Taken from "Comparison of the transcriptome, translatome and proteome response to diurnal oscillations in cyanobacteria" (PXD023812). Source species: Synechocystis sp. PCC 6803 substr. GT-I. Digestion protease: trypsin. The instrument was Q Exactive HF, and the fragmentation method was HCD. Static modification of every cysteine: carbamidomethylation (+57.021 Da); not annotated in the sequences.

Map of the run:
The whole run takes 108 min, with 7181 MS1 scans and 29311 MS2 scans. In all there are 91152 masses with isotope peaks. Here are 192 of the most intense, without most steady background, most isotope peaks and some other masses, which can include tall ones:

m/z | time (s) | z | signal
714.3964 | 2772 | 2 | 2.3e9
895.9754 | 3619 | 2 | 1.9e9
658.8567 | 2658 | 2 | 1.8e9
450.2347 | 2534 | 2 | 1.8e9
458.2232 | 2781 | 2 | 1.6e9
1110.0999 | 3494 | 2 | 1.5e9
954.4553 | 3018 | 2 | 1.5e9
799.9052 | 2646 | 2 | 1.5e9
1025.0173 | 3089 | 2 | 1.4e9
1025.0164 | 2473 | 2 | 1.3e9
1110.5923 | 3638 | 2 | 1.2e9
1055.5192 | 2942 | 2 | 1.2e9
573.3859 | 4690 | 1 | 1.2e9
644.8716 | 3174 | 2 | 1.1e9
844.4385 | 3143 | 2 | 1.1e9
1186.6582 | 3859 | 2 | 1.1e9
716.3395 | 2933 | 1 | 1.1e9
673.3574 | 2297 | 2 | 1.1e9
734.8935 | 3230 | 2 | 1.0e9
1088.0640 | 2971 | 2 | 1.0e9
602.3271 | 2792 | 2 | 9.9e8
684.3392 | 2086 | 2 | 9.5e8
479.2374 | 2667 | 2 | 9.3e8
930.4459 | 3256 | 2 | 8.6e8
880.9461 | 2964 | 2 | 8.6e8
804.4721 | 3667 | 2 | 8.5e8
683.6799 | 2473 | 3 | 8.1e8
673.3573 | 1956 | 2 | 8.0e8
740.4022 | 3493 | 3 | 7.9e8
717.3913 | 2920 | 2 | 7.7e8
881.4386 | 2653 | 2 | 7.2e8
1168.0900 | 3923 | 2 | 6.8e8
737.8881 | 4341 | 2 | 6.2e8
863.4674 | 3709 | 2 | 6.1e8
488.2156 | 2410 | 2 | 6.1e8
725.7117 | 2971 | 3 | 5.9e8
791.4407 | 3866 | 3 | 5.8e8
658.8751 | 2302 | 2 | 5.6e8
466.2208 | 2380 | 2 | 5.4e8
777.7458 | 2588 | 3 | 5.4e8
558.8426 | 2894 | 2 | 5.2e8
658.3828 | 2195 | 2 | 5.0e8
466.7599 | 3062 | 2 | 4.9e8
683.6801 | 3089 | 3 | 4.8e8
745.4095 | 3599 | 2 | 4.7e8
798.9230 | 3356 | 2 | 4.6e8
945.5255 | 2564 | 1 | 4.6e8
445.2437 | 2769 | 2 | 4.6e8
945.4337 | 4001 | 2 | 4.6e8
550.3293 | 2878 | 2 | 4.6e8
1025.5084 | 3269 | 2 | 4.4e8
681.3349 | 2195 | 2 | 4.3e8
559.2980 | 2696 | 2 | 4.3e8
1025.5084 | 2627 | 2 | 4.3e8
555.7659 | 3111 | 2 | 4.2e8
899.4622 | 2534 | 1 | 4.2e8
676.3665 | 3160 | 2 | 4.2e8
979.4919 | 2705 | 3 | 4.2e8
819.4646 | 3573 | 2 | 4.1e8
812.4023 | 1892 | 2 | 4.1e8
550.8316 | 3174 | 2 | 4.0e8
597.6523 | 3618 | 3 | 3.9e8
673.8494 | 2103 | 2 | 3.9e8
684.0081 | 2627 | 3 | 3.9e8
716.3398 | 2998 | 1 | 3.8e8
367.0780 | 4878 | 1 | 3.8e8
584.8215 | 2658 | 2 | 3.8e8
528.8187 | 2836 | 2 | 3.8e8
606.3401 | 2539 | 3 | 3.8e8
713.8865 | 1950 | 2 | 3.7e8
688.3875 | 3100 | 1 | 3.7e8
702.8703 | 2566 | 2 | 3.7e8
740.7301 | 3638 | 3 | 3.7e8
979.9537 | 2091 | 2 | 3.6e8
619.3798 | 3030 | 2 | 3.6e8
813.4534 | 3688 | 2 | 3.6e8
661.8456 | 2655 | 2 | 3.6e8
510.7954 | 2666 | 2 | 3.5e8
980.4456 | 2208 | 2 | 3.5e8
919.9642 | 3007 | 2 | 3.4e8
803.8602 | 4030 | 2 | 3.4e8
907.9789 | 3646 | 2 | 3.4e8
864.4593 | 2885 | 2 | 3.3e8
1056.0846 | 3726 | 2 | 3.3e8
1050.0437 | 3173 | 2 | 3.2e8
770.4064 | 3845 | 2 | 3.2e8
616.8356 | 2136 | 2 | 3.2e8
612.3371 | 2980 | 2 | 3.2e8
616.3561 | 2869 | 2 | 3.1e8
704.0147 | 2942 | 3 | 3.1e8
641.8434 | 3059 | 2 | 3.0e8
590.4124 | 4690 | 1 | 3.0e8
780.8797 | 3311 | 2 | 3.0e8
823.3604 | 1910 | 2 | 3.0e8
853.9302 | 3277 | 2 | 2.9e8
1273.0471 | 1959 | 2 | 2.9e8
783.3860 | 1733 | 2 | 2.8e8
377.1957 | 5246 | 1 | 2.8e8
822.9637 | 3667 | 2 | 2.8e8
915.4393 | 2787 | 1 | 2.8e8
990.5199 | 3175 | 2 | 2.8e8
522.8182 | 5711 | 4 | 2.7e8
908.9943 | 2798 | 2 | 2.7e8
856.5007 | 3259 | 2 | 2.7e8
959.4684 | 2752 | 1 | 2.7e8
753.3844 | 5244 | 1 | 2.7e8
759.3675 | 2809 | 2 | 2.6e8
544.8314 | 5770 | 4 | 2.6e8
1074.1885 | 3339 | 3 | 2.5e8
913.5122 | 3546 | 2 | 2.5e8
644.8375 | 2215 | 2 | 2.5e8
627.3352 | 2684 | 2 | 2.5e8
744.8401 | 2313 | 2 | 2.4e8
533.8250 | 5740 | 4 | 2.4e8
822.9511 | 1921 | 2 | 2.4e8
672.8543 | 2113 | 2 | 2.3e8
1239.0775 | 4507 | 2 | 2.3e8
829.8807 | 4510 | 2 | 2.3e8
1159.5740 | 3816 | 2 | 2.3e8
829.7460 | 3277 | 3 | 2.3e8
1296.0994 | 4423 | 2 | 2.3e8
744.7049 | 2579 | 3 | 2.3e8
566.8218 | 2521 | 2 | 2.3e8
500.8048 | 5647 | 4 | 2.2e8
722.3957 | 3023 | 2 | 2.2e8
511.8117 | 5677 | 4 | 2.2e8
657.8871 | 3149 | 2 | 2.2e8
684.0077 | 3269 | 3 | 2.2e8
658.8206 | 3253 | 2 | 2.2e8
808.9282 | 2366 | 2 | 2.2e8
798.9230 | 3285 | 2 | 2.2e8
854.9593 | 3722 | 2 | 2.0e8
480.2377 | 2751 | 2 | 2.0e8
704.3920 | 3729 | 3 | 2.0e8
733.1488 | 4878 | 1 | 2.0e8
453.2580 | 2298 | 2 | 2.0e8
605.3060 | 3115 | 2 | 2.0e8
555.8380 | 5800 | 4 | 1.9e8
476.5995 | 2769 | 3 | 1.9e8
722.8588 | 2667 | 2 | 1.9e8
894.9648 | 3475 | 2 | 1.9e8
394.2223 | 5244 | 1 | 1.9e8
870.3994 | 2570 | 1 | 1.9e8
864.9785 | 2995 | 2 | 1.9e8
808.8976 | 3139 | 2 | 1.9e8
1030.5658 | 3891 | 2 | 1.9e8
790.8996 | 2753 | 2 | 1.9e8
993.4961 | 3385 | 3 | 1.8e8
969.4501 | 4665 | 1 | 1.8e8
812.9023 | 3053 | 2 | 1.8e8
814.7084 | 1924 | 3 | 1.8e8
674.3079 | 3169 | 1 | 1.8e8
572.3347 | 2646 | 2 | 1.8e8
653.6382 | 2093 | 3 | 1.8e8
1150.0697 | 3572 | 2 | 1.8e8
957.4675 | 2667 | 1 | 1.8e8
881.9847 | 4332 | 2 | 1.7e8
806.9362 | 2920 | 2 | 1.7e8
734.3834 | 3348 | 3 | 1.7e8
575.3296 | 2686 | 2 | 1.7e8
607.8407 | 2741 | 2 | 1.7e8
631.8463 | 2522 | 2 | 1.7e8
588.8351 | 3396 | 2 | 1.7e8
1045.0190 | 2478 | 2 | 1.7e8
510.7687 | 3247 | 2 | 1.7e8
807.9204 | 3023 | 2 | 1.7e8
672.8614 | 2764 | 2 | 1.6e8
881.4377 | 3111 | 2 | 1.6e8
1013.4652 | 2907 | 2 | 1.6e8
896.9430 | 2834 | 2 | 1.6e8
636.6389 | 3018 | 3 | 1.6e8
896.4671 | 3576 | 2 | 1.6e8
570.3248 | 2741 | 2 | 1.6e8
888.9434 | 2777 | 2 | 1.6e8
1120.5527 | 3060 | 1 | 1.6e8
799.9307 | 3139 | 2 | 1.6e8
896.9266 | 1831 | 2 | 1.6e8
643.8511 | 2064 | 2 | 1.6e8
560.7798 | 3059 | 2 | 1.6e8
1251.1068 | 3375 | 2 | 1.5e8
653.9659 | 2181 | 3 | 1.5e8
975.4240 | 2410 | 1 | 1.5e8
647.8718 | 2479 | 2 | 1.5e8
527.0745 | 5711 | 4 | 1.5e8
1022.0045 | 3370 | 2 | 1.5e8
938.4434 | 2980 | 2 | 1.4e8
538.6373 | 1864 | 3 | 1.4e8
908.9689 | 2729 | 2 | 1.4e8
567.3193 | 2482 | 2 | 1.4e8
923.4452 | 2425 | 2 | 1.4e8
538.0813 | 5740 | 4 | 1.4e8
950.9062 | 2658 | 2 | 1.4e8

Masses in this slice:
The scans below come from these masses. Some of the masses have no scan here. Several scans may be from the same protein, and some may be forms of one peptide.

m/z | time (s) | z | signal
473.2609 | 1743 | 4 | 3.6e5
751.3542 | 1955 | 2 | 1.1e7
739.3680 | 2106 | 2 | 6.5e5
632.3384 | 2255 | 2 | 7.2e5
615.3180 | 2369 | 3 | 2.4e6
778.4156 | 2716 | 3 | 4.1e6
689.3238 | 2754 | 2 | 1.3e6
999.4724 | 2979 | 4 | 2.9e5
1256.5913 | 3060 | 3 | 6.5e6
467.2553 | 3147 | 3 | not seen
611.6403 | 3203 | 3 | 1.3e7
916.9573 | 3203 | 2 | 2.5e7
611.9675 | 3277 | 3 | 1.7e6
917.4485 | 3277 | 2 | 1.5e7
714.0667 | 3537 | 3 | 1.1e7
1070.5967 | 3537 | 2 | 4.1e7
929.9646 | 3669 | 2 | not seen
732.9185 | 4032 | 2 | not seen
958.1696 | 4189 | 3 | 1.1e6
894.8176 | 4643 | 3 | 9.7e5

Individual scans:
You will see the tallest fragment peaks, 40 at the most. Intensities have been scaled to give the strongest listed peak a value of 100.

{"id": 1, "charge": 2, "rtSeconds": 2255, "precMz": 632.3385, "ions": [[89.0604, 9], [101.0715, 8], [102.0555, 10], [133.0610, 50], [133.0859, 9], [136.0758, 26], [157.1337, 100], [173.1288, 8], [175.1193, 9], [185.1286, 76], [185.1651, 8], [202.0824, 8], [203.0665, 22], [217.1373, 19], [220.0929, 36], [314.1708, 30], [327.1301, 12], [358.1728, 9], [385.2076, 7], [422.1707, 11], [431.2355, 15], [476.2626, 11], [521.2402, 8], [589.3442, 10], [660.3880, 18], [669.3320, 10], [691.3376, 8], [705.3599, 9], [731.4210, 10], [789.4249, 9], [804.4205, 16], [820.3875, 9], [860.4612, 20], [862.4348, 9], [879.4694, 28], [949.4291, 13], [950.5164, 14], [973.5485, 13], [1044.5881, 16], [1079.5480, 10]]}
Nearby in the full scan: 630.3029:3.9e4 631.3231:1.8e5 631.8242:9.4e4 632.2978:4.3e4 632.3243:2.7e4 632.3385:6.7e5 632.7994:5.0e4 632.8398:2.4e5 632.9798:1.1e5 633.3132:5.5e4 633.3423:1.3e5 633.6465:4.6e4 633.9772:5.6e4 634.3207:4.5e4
Candidates, best first:
#1 ALEAPLHQLASN - confident
Peak labels: y1 = 133.0610; y2 = 220.0929; y6 = 669.3320; y8 = 879.4694; y10 = 1079.5480; b2 = 185.1286; b3 = 314.1708; b4 = 385.2076; b8 = 860.4612; b9 = 973.5485; b10 = 1044.5881; y2-H2O = 202.0824; y2-NH3 = 203.0665; y8-NH3 = 862.4348; y8-H2O(2+) = 431.2355; a2 = 157.1337; int(PLHQ) = 476.2626; int(PLHQL) = 589.3442; int(PLHQLA) = 660.3880; Q immonium = 101.0715; E immonium = 102.0555

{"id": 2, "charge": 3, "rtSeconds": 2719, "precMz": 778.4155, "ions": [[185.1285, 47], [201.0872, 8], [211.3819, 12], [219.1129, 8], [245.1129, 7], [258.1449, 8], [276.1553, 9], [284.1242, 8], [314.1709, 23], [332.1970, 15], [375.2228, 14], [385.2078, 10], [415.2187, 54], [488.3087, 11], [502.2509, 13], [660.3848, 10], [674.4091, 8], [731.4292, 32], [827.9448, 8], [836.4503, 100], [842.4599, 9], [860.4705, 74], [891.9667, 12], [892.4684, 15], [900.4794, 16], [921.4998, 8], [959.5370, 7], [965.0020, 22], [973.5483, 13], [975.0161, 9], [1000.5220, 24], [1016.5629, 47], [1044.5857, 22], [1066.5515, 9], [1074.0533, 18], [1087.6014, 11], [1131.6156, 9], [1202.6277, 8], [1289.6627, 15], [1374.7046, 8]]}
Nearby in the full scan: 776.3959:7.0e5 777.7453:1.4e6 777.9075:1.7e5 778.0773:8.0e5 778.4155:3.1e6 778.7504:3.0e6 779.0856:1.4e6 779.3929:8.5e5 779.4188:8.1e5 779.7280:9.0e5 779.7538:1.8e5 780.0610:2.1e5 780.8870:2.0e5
Compared with scan 1, this peptide measures about 1069.56 Da heavier. Recurring here: scan 1's b2, b3, b4, b8, b9 and b10. Moved by the same mass: scan 1's y1 to 1202.6277 (y12 here), y2 to 1289.6627 (y13 here).
Candidates, best first:
#1 ALEAPLHQLASN(+0.98)AGVEGSVIVEK - confident
Peak labels: y2 = 276.1553; y3 = 375.2228; y4 = 488.3087; y6 = 674.4091; y7 = 731.4292; y9 = 959.5370; y10 = 1016.5629; y11 = 1087.6014; y12 = 1202.6277; y13 = 1289.6627; y19(2+) = 975.0161; b2 = 185.1285; b3 = 314.1709; b4 = 385.2078; b8 = 860.4705; b9 = 973.5483; b10 = 1044.5857; b11 = 1131.6156; b14 = 1374.7046; y2-H2O = 258.1449; y21-NH3(2+) = 1066.5515; b8-H2O = 842.4599; int(EA) = 201.0872; int(PLHQLA) = 660.3848

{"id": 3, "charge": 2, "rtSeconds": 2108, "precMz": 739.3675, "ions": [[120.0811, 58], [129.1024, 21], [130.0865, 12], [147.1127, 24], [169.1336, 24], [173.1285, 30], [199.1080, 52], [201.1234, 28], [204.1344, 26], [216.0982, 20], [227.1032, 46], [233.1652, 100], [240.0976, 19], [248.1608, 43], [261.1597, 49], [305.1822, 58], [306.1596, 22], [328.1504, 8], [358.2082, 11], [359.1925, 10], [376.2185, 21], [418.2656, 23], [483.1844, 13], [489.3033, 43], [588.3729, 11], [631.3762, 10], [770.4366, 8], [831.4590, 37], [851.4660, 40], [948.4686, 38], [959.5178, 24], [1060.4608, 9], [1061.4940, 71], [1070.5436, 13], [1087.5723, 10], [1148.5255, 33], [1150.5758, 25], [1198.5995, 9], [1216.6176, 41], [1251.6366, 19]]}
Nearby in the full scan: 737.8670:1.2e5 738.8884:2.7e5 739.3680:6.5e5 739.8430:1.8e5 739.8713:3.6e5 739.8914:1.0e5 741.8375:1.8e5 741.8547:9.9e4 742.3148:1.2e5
Candidates, best first:
#1 (+26.02)-EATGNQGYNVITGK - fairly confident
Peak labels: y1 = 147.1127; y2 = 204.1344; y3 = 305.1822; y4 = 418.2656; y6 = 631.3762; y8 = 851.4660; y11 = 1150.5758; y12 = 1251.6366; b2 = 227.1032; b3 = 328.1504; b10 = 1060.4608; y1-H2O = 129.1024; y1-NH3 = 130.0865; a2 = 199.1080

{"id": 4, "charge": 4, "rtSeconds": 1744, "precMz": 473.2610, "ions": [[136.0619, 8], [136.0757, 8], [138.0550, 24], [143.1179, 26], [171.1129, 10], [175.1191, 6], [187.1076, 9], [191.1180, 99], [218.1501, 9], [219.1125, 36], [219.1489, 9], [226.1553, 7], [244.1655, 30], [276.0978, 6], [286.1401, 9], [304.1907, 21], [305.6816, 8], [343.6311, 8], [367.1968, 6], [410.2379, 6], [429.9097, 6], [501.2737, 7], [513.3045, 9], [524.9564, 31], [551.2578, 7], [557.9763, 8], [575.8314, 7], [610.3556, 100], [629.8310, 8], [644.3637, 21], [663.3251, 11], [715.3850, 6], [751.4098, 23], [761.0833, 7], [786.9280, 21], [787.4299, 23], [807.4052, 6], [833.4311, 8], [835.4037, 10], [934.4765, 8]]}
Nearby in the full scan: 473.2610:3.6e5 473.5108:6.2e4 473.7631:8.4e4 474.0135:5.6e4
Candidates, best first:
#1 AFVADVHQGNIKPPTAPK - fairly confident
Peak labels: y2 = 244.1655; y5 = 513.3045; y6 = 610.3556; y6(2+) = 305.6816; y11(2+) = 575.8314; y12(2+) = 644.3637; y12(3+) = 429.9097; y14(2+) = 751.4098; y14(3+) = 501.2737; y15(2+) = 786.9280; y15(3+) = 524.9564; y16(3+) = 557.9763; b2 = 219.1125; y2-H2O = 226.1553; a2 = 191.1180; int(VA-CO) = 143.1179; int(VA) = 171.1129; int(VAD) = 286.1401; int(PPTA) = 367.1968; y15(2+) iso1 = 787.4299

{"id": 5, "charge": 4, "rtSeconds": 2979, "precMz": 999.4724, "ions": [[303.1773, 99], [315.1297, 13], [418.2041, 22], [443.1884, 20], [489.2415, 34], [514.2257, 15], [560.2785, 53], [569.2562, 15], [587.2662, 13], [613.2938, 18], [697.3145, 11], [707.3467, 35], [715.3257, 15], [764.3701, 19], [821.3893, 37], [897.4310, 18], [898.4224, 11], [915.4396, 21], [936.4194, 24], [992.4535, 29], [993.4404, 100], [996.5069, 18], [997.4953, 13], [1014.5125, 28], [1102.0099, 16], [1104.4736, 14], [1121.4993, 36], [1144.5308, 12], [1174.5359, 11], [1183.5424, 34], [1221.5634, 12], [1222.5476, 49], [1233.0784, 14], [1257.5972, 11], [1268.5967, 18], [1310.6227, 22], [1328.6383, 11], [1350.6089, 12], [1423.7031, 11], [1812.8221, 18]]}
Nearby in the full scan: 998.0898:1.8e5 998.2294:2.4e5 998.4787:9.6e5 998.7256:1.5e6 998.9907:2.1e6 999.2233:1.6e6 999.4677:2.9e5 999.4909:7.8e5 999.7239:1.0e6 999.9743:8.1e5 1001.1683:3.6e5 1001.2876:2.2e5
Candidates, best first: no confident match

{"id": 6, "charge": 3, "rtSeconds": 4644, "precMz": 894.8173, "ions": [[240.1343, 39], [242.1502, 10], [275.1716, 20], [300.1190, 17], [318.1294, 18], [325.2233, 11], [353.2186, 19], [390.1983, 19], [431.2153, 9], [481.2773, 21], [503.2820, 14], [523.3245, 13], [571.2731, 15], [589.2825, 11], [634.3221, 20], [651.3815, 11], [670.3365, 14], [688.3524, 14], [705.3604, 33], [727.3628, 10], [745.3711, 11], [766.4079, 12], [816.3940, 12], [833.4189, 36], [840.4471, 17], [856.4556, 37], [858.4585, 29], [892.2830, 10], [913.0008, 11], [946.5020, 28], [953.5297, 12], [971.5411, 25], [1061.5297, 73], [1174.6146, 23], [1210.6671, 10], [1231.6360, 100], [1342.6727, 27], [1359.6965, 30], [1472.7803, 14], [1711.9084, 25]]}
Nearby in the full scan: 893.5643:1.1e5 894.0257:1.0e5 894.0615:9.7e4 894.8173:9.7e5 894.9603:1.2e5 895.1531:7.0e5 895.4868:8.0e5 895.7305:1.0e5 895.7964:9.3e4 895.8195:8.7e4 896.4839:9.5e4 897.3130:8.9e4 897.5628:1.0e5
Candidates, best first:
#1 TSELSAVGLLPAALQGIDIQAMLDGAK - confident
Peak labels: y3 = 275.1716; y4 = 390.1983; y5 = 503.2820; y6 = 634.3221; y7 = 705.3604; y8 = 833.4189; y9 = 946.5020; y10 = 1061.5297; y11 = 1174.6146; y12 = 1231.6360; y13 = 1359.6965; y14 = 1472.7803; y17 = 1711.9084; y17(2+) = 856.4556; y18(2+) = 913.0008; b3 = 318.1294; b4 = 431.2153; b6 = 589.2825; b7 = 688.3524; b8 = 745.3711; b9 = 858.4585; b10 = 971.5411; b13 = 1210.6671; y8-NH3 = 816.3940; y13-NH3 = 1342.6727; b3-H2O = 300.1190; b6-H2O = 571.2731; b7-H2O = 670.3365; b8-H2O = 727.3628; b9-H2O = 840.4471; b10-H2O = 953.5297; int(PAA) = 240.1343; int(LQ) = 242.1502; int(LPAA) = 353.2186; int(PAALQ) = 481.2773

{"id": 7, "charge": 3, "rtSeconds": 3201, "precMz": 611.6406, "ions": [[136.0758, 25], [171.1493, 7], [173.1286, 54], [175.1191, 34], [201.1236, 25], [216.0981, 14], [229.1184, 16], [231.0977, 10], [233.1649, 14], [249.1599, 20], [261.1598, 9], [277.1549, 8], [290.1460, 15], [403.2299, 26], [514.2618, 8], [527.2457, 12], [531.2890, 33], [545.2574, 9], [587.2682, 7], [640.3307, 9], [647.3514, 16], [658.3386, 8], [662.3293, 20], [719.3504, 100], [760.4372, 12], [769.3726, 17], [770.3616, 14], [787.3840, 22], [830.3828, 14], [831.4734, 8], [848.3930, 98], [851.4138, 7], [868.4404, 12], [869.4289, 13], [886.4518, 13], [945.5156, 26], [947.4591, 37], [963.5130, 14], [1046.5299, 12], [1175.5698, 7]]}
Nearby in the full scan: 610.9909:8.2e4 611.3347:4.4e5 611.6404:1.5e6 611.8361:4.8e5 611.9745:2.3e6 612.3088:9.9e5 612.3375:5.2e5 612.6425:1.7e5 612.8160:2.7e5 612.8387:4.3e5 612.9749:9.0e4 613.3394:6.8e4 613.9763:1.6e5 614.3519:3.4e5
Candidates, best first:
#1 SLNTELEVVEGMQIDR - confident
Peak labels: y1 = 175.1191; y2 = 290.1460; y3 = 403.2299; y4 = 531.2890; y5 = 662.3293; y6 = 719.3504; y7 = 848.3930; y8 = 947.4591; y9 = 1046.5299; y10 = 1175.5698; b2 = 201.1236; b5 = 545.2574; b6 = 658.3386; b7 = 787.3840; b8 = 886.4518; y4-NH3 = 514.2618; y7-H2O = 830.3828; b5-H2O = 527.2457; b6-H2O = 640.3307; b7-H2O = 769.3726; b7-NH3 = 770.3616; b8-H2O = 868.4404; b8-NH3 = 869.4289; a2 = 173.1286; int(NT) = 216.0981; int(EV) = 229.1184; int(TE) = 231.0977

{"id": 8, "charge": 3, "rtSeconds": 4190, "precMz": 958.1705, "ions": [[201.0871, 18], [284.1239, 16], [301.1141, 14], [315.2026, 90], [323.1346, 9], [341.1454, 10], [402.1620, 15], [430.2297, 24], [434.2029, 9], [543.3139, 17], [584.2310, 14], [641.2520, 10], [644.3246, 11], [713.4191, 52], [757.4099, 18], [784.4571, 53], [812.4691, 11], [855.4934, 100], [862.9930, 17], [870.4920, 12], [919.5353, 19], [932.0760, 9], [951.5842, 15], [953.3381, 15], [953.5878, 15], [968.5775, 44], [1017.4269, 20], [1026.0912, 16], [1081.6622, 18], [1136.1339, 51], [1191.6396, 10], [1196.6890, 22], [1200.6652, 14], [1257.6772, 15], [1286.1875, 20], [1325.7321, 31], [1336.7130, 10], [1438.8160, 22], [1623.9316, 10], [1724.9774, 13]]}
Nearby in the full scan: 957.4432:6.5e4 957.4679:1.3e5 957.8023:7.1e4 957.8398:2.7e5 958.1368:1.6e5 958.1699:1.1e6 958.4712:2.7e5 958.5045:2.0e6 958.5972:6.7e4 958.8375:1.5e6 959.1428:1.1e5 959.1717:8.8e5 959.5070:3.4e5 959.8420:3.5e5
Candidates, best first:
#1 EATGN(+0.98)QGYNVITGKIEDLIAAGIIDPAK - tentative
#2 EATGNQ(+0.98)GYNVITGKIEDLIAAGIIDPAK - tentative
Peak labels, taking the likeliest candidate: y3 = 315.2026; y4 = 430.2297; y5 = 543.3139; y7 = 713.4191; y8 = 784.4571; y9 = 855.4934; y10 = 968.5775; y11 = 1081.6622; y12 = 1196.6890; y13 = 1325.7321; y14 = 1438.8160; y16 = 1623.9316; y16(2+) = 812.4691; y17 = 1724.9774; y17(2+) = 862.9930; y18(2+) = 919.5353; y20(2+) = 1026.0912; y22(2+) = 1136.1339; y24(2+) = 1257.6772; y25(2+) = 1286.1875; y26(2+) = 1336.7130; b2 = 201.0871; y23-NH3(2+) = 1191.6396; b3-H2O = 284.1239; b4-H2O = 341.1454; b6-H2O = 584.2310; b7-H2O = 641.2520; b10-H2O = 1017.4269; int(GN(+0.98)Q) = 301.1141; int(TGN(+0.98)Q) = 402.1620; int(GYNV) = 434.2029

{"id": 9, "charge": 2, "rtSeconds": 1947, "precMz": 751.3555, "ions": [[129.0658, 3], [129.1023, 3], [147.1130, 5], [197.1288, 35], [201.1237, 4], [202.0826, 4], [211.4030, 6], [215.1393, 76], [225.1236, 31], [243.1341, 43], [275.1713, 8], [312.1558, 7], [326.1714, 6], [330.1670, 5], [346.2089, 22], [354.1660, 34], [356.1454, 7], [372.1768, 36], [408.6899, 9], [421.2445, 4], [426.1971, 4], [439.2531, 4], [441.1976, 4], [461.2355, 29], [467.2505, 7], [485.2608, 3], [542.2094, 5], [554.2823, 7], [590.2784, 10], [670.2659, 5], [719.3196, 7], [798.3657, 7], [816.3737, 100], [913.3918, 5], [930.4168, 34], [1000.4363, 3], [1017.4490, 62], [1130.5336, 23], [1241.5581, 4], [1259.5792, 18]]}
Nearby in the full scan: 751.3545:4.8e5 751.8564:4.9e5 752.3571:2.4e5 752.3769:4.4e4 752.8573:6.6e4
Candidates, best first:
#1 EIELSNPEEN(+0.98)AGAK - confident
Peak labels: y1 = 147.1130; y3 = 275.1713; y4 = 346.2089; y5 = 461.2355; y6 = 590.2784; y7 = 719.3196; y8 = 816.3737; y8(2+) = 408.6899; y9 = 930.4168; y10 = 1017.4490; y11 = 1130.5336; y12 = 1259.5792; b2 = 243.1341; b3 = 372.1768; b4 = 485.2608; y1-H2O = 129.1023; y2-NH3 = 201.1237; y8-H2O = 798.3657; y9-NH3 = 913.3918; y12-H2O = 1241.5581; b2-H2O = 225.1236; b3-H2O = 354.1660; b4-H2O = 467.2505; b5-H2O = 554.2823; a2 = 215.1393; int(AG) = 129.0658; int(SN) = 202.0826; int(ELS-H2O) = 312.1558; int(ELS) = 330.1670; int(PEE) = 356.1454; int(PEEN(+0.98)A) = 542.2094

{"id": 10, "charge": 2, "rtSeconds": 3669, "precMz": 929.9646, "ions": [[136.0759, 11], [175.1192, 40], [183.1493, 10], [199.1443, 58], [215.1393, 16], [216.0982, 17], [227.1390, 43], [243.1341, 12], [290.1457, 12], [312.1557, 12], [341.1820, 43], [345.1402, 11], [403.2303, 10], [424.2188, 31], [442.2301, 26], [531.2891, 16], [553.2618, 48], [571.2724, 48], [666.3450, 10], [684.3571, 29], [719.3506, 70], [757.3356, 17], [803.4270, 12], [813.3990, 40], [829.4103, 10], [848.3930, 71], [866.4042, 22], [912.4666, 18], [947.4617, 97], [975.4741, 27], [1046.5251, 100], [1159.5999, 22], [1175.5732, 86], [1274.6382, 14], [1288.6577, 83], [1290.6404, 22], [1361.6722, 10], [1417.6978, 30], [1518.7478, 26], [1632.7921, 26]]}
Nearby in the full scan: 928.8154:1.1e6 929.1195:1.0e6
Against scan 7, this peptide measures about 26.01 Da heavier. The peaks in common include that scan's y2, y3, y4, y6, y7, y8, y9 and y10. Moved by the same mass: that scan's b2 to 227.1390, b5 to 571.2724, b6 to 684.3571, b7 to 813.3990, b8 to 912.4666.
Candidates, best first:
#1 (+26.02)-SLNTELEVVEGMQIDR - fairly confident
Peak labels: y1 = 175.1192; y2 = 290.1457; y3 = 403.2303; y4 = 531.2891; y6 = 719.3506; y7 = 848.3930; y8 = 947.4617; y9 = 1046.5251; y10 = 1175.5732; y11 = 1288.6577; y12 = 1417.6978; y13 = 1518.7478; y14 = 1632.7921; b2 = 227.1390; b3 = 341.1820; b4 = 442.2301; b5 = 571.2724; b6 = 684.3571; b7 = 813.3990; b8 = 912.4666; b4-H2O = 424.2188; b5-H2O = 553.2618; b6-H2O = 666.3450; a2 = 199.1443; int(EL-CO) = 215.1393; int(NT) = 216.0982; int(EL) = 243.1341; int(NTE) = 345.1402

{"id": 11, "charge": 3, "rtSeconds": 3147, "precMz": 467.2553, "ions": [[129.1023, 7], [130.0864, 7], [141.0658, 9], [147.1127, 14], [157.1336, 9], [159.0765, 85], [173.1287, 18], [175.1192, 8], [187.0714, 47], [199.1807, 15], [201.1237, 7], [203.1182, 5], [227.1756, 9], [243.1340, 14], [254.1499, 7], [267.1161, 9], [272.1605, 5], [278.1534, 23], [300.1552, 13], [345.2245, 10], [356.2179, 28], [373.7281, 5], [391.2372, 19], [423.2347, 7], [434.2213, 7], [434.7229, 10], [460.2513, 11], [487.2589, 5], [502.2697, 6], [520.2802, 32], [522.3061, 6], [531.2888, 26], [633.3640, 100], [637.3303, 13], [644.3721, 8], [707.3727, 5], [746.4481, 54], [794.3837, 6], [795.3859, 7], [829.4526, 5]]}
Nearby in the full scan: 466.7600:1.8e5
Candidates, best first:
#1 SLEAGINALADAVR - fairly confident
Peak labels: y1 = 175.1192; y3 = 345.2245; y4 = 460.2513; y5 = 531.2888; y6 = 644.3721; y8 = 829.4526; b2 = 201.1237; a2 = 173.1287

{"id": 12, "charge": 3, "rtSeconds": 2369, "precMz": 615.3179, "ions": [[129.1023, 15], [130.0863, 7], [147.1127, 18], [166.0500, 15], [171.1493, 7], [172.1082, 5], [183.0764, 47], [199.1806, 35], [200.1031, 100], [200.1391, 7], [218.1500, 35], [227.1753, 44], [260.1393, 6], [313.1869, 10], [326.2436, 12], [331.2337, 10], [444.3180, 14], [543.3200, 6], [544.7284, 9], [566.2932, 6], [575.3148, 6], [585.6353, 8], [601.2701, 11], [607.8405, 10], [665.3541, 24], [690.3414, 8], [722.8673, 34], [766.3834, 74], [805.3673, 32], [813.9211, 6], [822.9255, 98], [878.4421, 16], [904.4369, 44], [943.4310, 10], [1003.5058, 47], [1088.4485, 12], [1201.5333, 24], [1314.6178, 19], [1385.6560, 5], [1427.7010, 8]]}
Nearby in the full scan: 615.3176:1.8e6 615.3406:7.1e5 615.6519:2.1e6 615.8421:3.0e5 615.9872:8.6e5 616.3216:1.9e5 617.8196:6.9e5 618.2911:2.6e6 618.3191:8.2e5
Candidates, best first:
#1 AQLSN(+0.98)DEERVAADIIAK - confident
Peak labels: y1 = 147.1127; y2 = 218.1500; y3 = 331.2337; y4 = 444.3180; y10(2+) = 543.3200; y11(2+) = 607.8405; y12(2+) = 665.3541; y13(2+) = 722.8673; y14(2+) = 766.3834; y15(2+) = 822.9255; b2 = 200.1031; b3 = 313.1869; y1-H2O = 129.1023; y1-NH3 = 130.0863; y2-H2O = 200.1391; y13-NH3 = 1427.7010; y15-H2O(2+) = 813.9211; y16-NH3(2+) = 878.4421; b2-NH3 = 183.0764; a2 = 172.1082; int(II-CO) = 199.1806; int(II) = 227.1753

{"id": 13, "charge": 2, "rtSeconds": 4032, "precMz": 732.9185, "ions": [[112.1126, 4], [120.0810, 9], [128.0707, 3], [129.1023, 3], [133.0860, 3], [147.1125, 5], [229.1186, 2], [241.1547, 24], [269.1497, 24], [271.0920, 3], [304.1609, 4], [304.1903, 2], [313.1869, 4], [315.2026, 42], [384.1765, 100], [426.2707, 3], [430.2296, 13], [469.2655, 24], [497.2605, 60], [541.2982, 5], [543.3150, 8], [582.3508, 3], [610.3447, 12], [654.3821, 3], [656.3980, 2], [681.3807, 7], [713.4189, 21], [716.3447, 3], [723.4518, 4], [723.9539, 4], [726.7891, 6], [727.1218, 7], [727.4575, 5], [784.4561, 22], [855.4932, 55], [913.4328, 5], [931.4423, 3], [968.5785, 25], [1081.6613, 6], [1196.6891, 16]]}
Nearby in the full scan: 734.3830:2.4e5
Candidates, best first:
#1 (+26.02)-IEDLIAAGIIDPAK - fairly confident
Peak labels: y1 = 147.1125; y3 = 315.2026; y4 = 430.2296; y5 = 543.3150; y6 = 656.3980; y7 = 713.4189; y8 = 784.4561; y9 = 855.4932; y10 = 968.5785; y11 = 1081.6613; y12 = 1196.6891; b2 = 269.1497; b3 = 384.1765; b4 = 497.2605; b5 = 610.3447; b6 = 681.3807; y1-H2O = 129.1023; a1 = 112.1126; a2 = 241.1547; a4 = 469.2655; a5 = 582.3508; int(DL) = 229.1186; int(IAAG) = 313.1869

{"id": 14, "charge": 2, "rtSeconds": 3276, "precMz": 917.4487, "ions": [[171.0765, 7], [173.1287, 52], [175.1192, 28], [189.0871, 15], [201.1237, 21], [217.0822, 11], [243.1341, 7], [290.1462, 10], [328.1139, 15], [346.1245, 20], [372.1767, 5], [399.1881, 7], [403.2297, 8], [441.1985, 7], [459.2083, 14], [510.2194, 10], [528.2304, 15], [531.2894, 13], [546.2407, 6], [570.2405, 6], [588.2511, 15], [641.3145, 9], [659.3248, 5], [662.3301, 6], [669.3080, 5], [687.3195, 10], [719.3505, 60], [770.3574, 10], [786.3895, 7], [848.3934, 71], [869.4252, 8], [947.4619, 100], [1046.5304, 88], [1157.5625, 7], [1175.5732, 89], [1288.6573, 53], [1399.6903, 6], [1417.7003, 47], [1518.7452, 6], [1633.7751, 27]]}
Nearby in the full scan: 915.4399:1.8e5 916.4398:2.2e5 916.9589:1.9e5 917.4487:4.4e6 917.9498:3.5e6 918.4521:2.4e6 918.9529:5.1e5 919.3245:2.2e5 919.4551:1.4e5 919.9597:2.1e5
Compared with scan 7, the neutral mass is about 0.98 Da heavier. Shared peaks include that scan's y3, y4, y5, y6, y7, y8, y9 and y10. Moved by the same mass: scan 7's b5 to 546.2407, b6 to 659.3248.
Candidates, best first:
#1 SLN(+0.98)TELEVVEGMQIDR - confident
Peak labels: y1 = 175.1192; y2 = 290.1462; y3 = 403.2297; y4 = 531.2894; y5 = 662.3301; y6 = 719.3505; y7 = 848.3934; y8 = 947.4619; y9 = 1046.5304; y10 = 1175.5732; y11 = 1288.6573; y12 = 1417.7003; y13 = 1518.7452; y14 = 1633.7751; b2 = 201.1237; b5 = 546.2407; b6 = 659.3248; y10-H2O = 1157.5625; y12-H2O = 1399.6903; b4-H2O = 399.1881; b5-H2O = 528.2304; b6-H2O = 641.3145; b7-H2O = 770.3574; b8-H2O = 869.4252; a2 = 173.1287; int(N(+0.98)T-CO) = 189.0871; int(N(+0.98)T) = 217.0822; int(EL) = 243.1341; int(N(+0.98)TE-H2O) = 328.1139; int(N(+0.98)TE) = 346.1245; int(ELE) = 372.1767; int(LN(+0.98)TE) = 459.2083

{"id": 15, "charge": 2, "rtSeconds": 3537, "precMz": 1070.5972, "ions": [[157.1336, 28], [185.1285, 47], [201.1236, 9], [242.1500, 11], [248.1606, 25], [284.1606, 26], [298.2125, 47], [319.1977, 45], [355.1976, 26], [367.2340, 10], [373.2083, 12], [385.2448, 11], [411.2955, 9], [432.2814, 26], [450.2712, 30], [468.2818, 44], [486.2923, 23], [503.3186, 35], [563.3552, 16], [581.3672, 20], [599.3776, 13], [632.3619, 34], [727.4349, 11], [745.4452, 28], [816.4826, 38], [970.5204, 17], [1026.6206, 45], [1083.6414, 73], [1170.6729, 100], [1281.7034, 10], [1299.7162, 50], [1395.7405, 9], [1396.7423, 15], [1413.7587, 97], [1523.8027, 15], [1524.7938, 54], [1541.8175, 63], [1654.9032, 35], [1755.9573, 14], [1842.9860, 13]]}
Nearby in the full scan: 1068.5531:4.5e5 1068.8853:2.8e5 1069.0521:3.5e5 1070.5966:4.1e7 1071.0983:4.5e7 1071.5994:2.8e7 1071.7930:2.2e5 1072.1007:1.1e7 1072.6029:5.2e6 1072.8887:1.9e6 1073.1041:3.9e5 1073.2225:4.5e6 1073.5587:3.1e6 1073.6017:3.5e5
Candidates, best first:
#1 AILSTLQNESGPIALEALATK - confident
Peak labels: y2 = 248.1606; y3 = 319.1977; y4 = 432.2814; y5 = 503.3186; y6 = 632.3619; y7 = 745.4452; y8 = 816.4826; y10 = 1026.6206; y11 = 1083.6414; y12 = 1170.6729; y13 = 1299.7162; y14 = 1413.7587; y15 = 1541.8175; y16 = 1654.9032; y17 = 1755.9573; y18 = 1842.9860; b2 = 185.1285; b3 = 298.2125; b4 = 385.2448; b5 = 486.2923; b6 = 599.3776; b7 = 727.4349; b9 = 970.5204; b14 = 1395.7405; y13-H2O = 1281.7034; y14-NH3 = 1396.7423; y15-H2O = 1523.8027; y15-NH3 = 1524.7938; b4-H2O = 367.2340; b5-H2O = 468.2818; b6-H2O = 581.3672; a2 = 157.1336; int(LS) = 201.1236; int(LQ) = 242.1500; int(SGPI) = 355.1976

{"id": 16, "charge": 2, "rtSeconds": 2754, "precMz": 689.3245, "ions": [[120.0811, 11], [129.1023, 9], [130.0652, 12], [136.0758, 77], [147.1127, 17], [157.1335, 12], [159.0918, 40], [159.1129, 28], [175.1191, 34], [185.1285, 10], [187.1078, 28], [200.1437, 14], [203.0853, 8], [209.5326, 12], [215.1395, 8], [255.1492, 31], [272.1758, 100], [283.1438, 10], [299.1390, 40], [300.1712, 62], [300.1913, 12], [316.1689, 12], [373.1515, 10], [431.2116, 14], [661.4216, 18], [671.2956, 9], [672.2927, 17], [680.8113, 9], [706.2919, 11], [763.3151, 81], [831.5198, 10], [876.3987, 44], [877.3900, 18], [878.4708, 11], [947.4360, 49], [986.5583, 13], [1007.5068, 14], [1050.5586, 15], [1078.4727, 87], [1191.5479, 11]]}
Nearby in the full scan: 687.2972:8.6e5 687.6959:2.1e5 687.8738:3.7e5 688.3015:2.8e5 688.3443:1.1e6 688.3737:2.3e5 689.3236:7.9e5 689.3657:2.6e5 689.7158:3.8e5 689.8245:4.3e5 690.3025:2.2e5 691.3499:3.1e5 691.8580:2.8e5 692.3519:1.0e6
Candidates, best first:
#1 WLMALGCQQDR - confident
Peak labels: y1 = 175.1191; y5 = 706.2919; y6 = 763.3151; y7 = 876.3987; y8 = 947.4360; y9 = 1078.4727; b2 = 300.1712; b3 = 431.2116; y6-H2O(2+) = 373.1515; a2 = 272.1758; prec-NH3(2+) = 680.8113; int(AL-CO) = 157.1335; int(AL) = 185.1285; int(MA) = 203.0853; int(LMA) = 316.1689; W immonium = 159.0918

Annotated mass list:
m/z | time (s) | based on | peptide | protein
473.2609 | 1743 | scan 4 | AFVADVHQGNIKPPTAPK | pgi
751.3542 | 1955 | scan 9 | EIELSNPEEN(+0.98)AGAK | groEL2
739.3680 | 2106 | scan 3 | (+26.02)-EATGNQGYNVITGK | groEL2
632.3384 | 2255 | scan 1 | ALEAPLHQLASN | groEL2
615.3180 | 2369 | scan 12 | AQLSN(+0.98)DEERVAADIIAK | groEL2
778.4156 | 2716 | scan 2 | ALEAPLHQLASN(+0.98)AGVEGSVIVEK | groEL2
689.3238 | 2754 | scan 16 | WLMALGCQQDR | Ssr3188 protein (P73653)
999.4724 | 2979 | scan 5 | not assigned | -
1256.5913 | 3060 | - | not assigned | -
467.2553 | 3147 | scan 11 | SLEAGINALADAVR | groEL2
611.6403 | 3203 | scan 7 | SLNTELEVVEGMQIDR | groEL2
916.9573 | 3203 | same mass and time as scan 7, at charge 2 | SLNTELEVVEGMQIDR | groEL2
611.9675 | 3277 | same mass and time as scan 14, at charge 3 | SLN(+0.98)TELEVVEGMQIDR | groEL2
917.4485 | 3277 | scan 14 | SLN(+0.98)TELEVVEGMQIDR | groEL2
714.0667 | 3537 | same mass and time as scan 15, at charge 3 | AILSTLQNESGPIALEALATK | pgi
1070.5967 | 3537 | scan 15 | AILSTLQNESGPIALEALATK | pgi
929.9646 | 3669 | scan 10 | (+26.02)-SLNTELEVVEGMQIDR | groEL2
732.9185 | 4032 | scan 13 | (+26.02)-IEDLIAAGIIDPAK | groEL2
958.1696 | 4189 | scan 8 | EATGN(+0.98)QGYNVITGKIEDLIAAGIIDPAK (site uncertain) | groEL2
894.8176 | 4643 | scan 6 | TSELSAVGLLPAALQGIDIQAMLDGAK | pgi

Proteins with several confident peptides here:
- Scans 1, 2, 3, 7, 8, 9, 10, 11, 12, 13 and 14: 9 peptides of Chaperonin GroEL 2 (groEL2, P22034). These scans cover residues 14-27, 58-71, 180-195, 431-470 and 473-500 of its 552 residues.
- Scans 4, 6 and 15: 3 peptides of Glucose-6-phosphate isomerase (pgi, P52983). These scans cover residues 96-113, 241-267 and 469-489 of its 531 residues.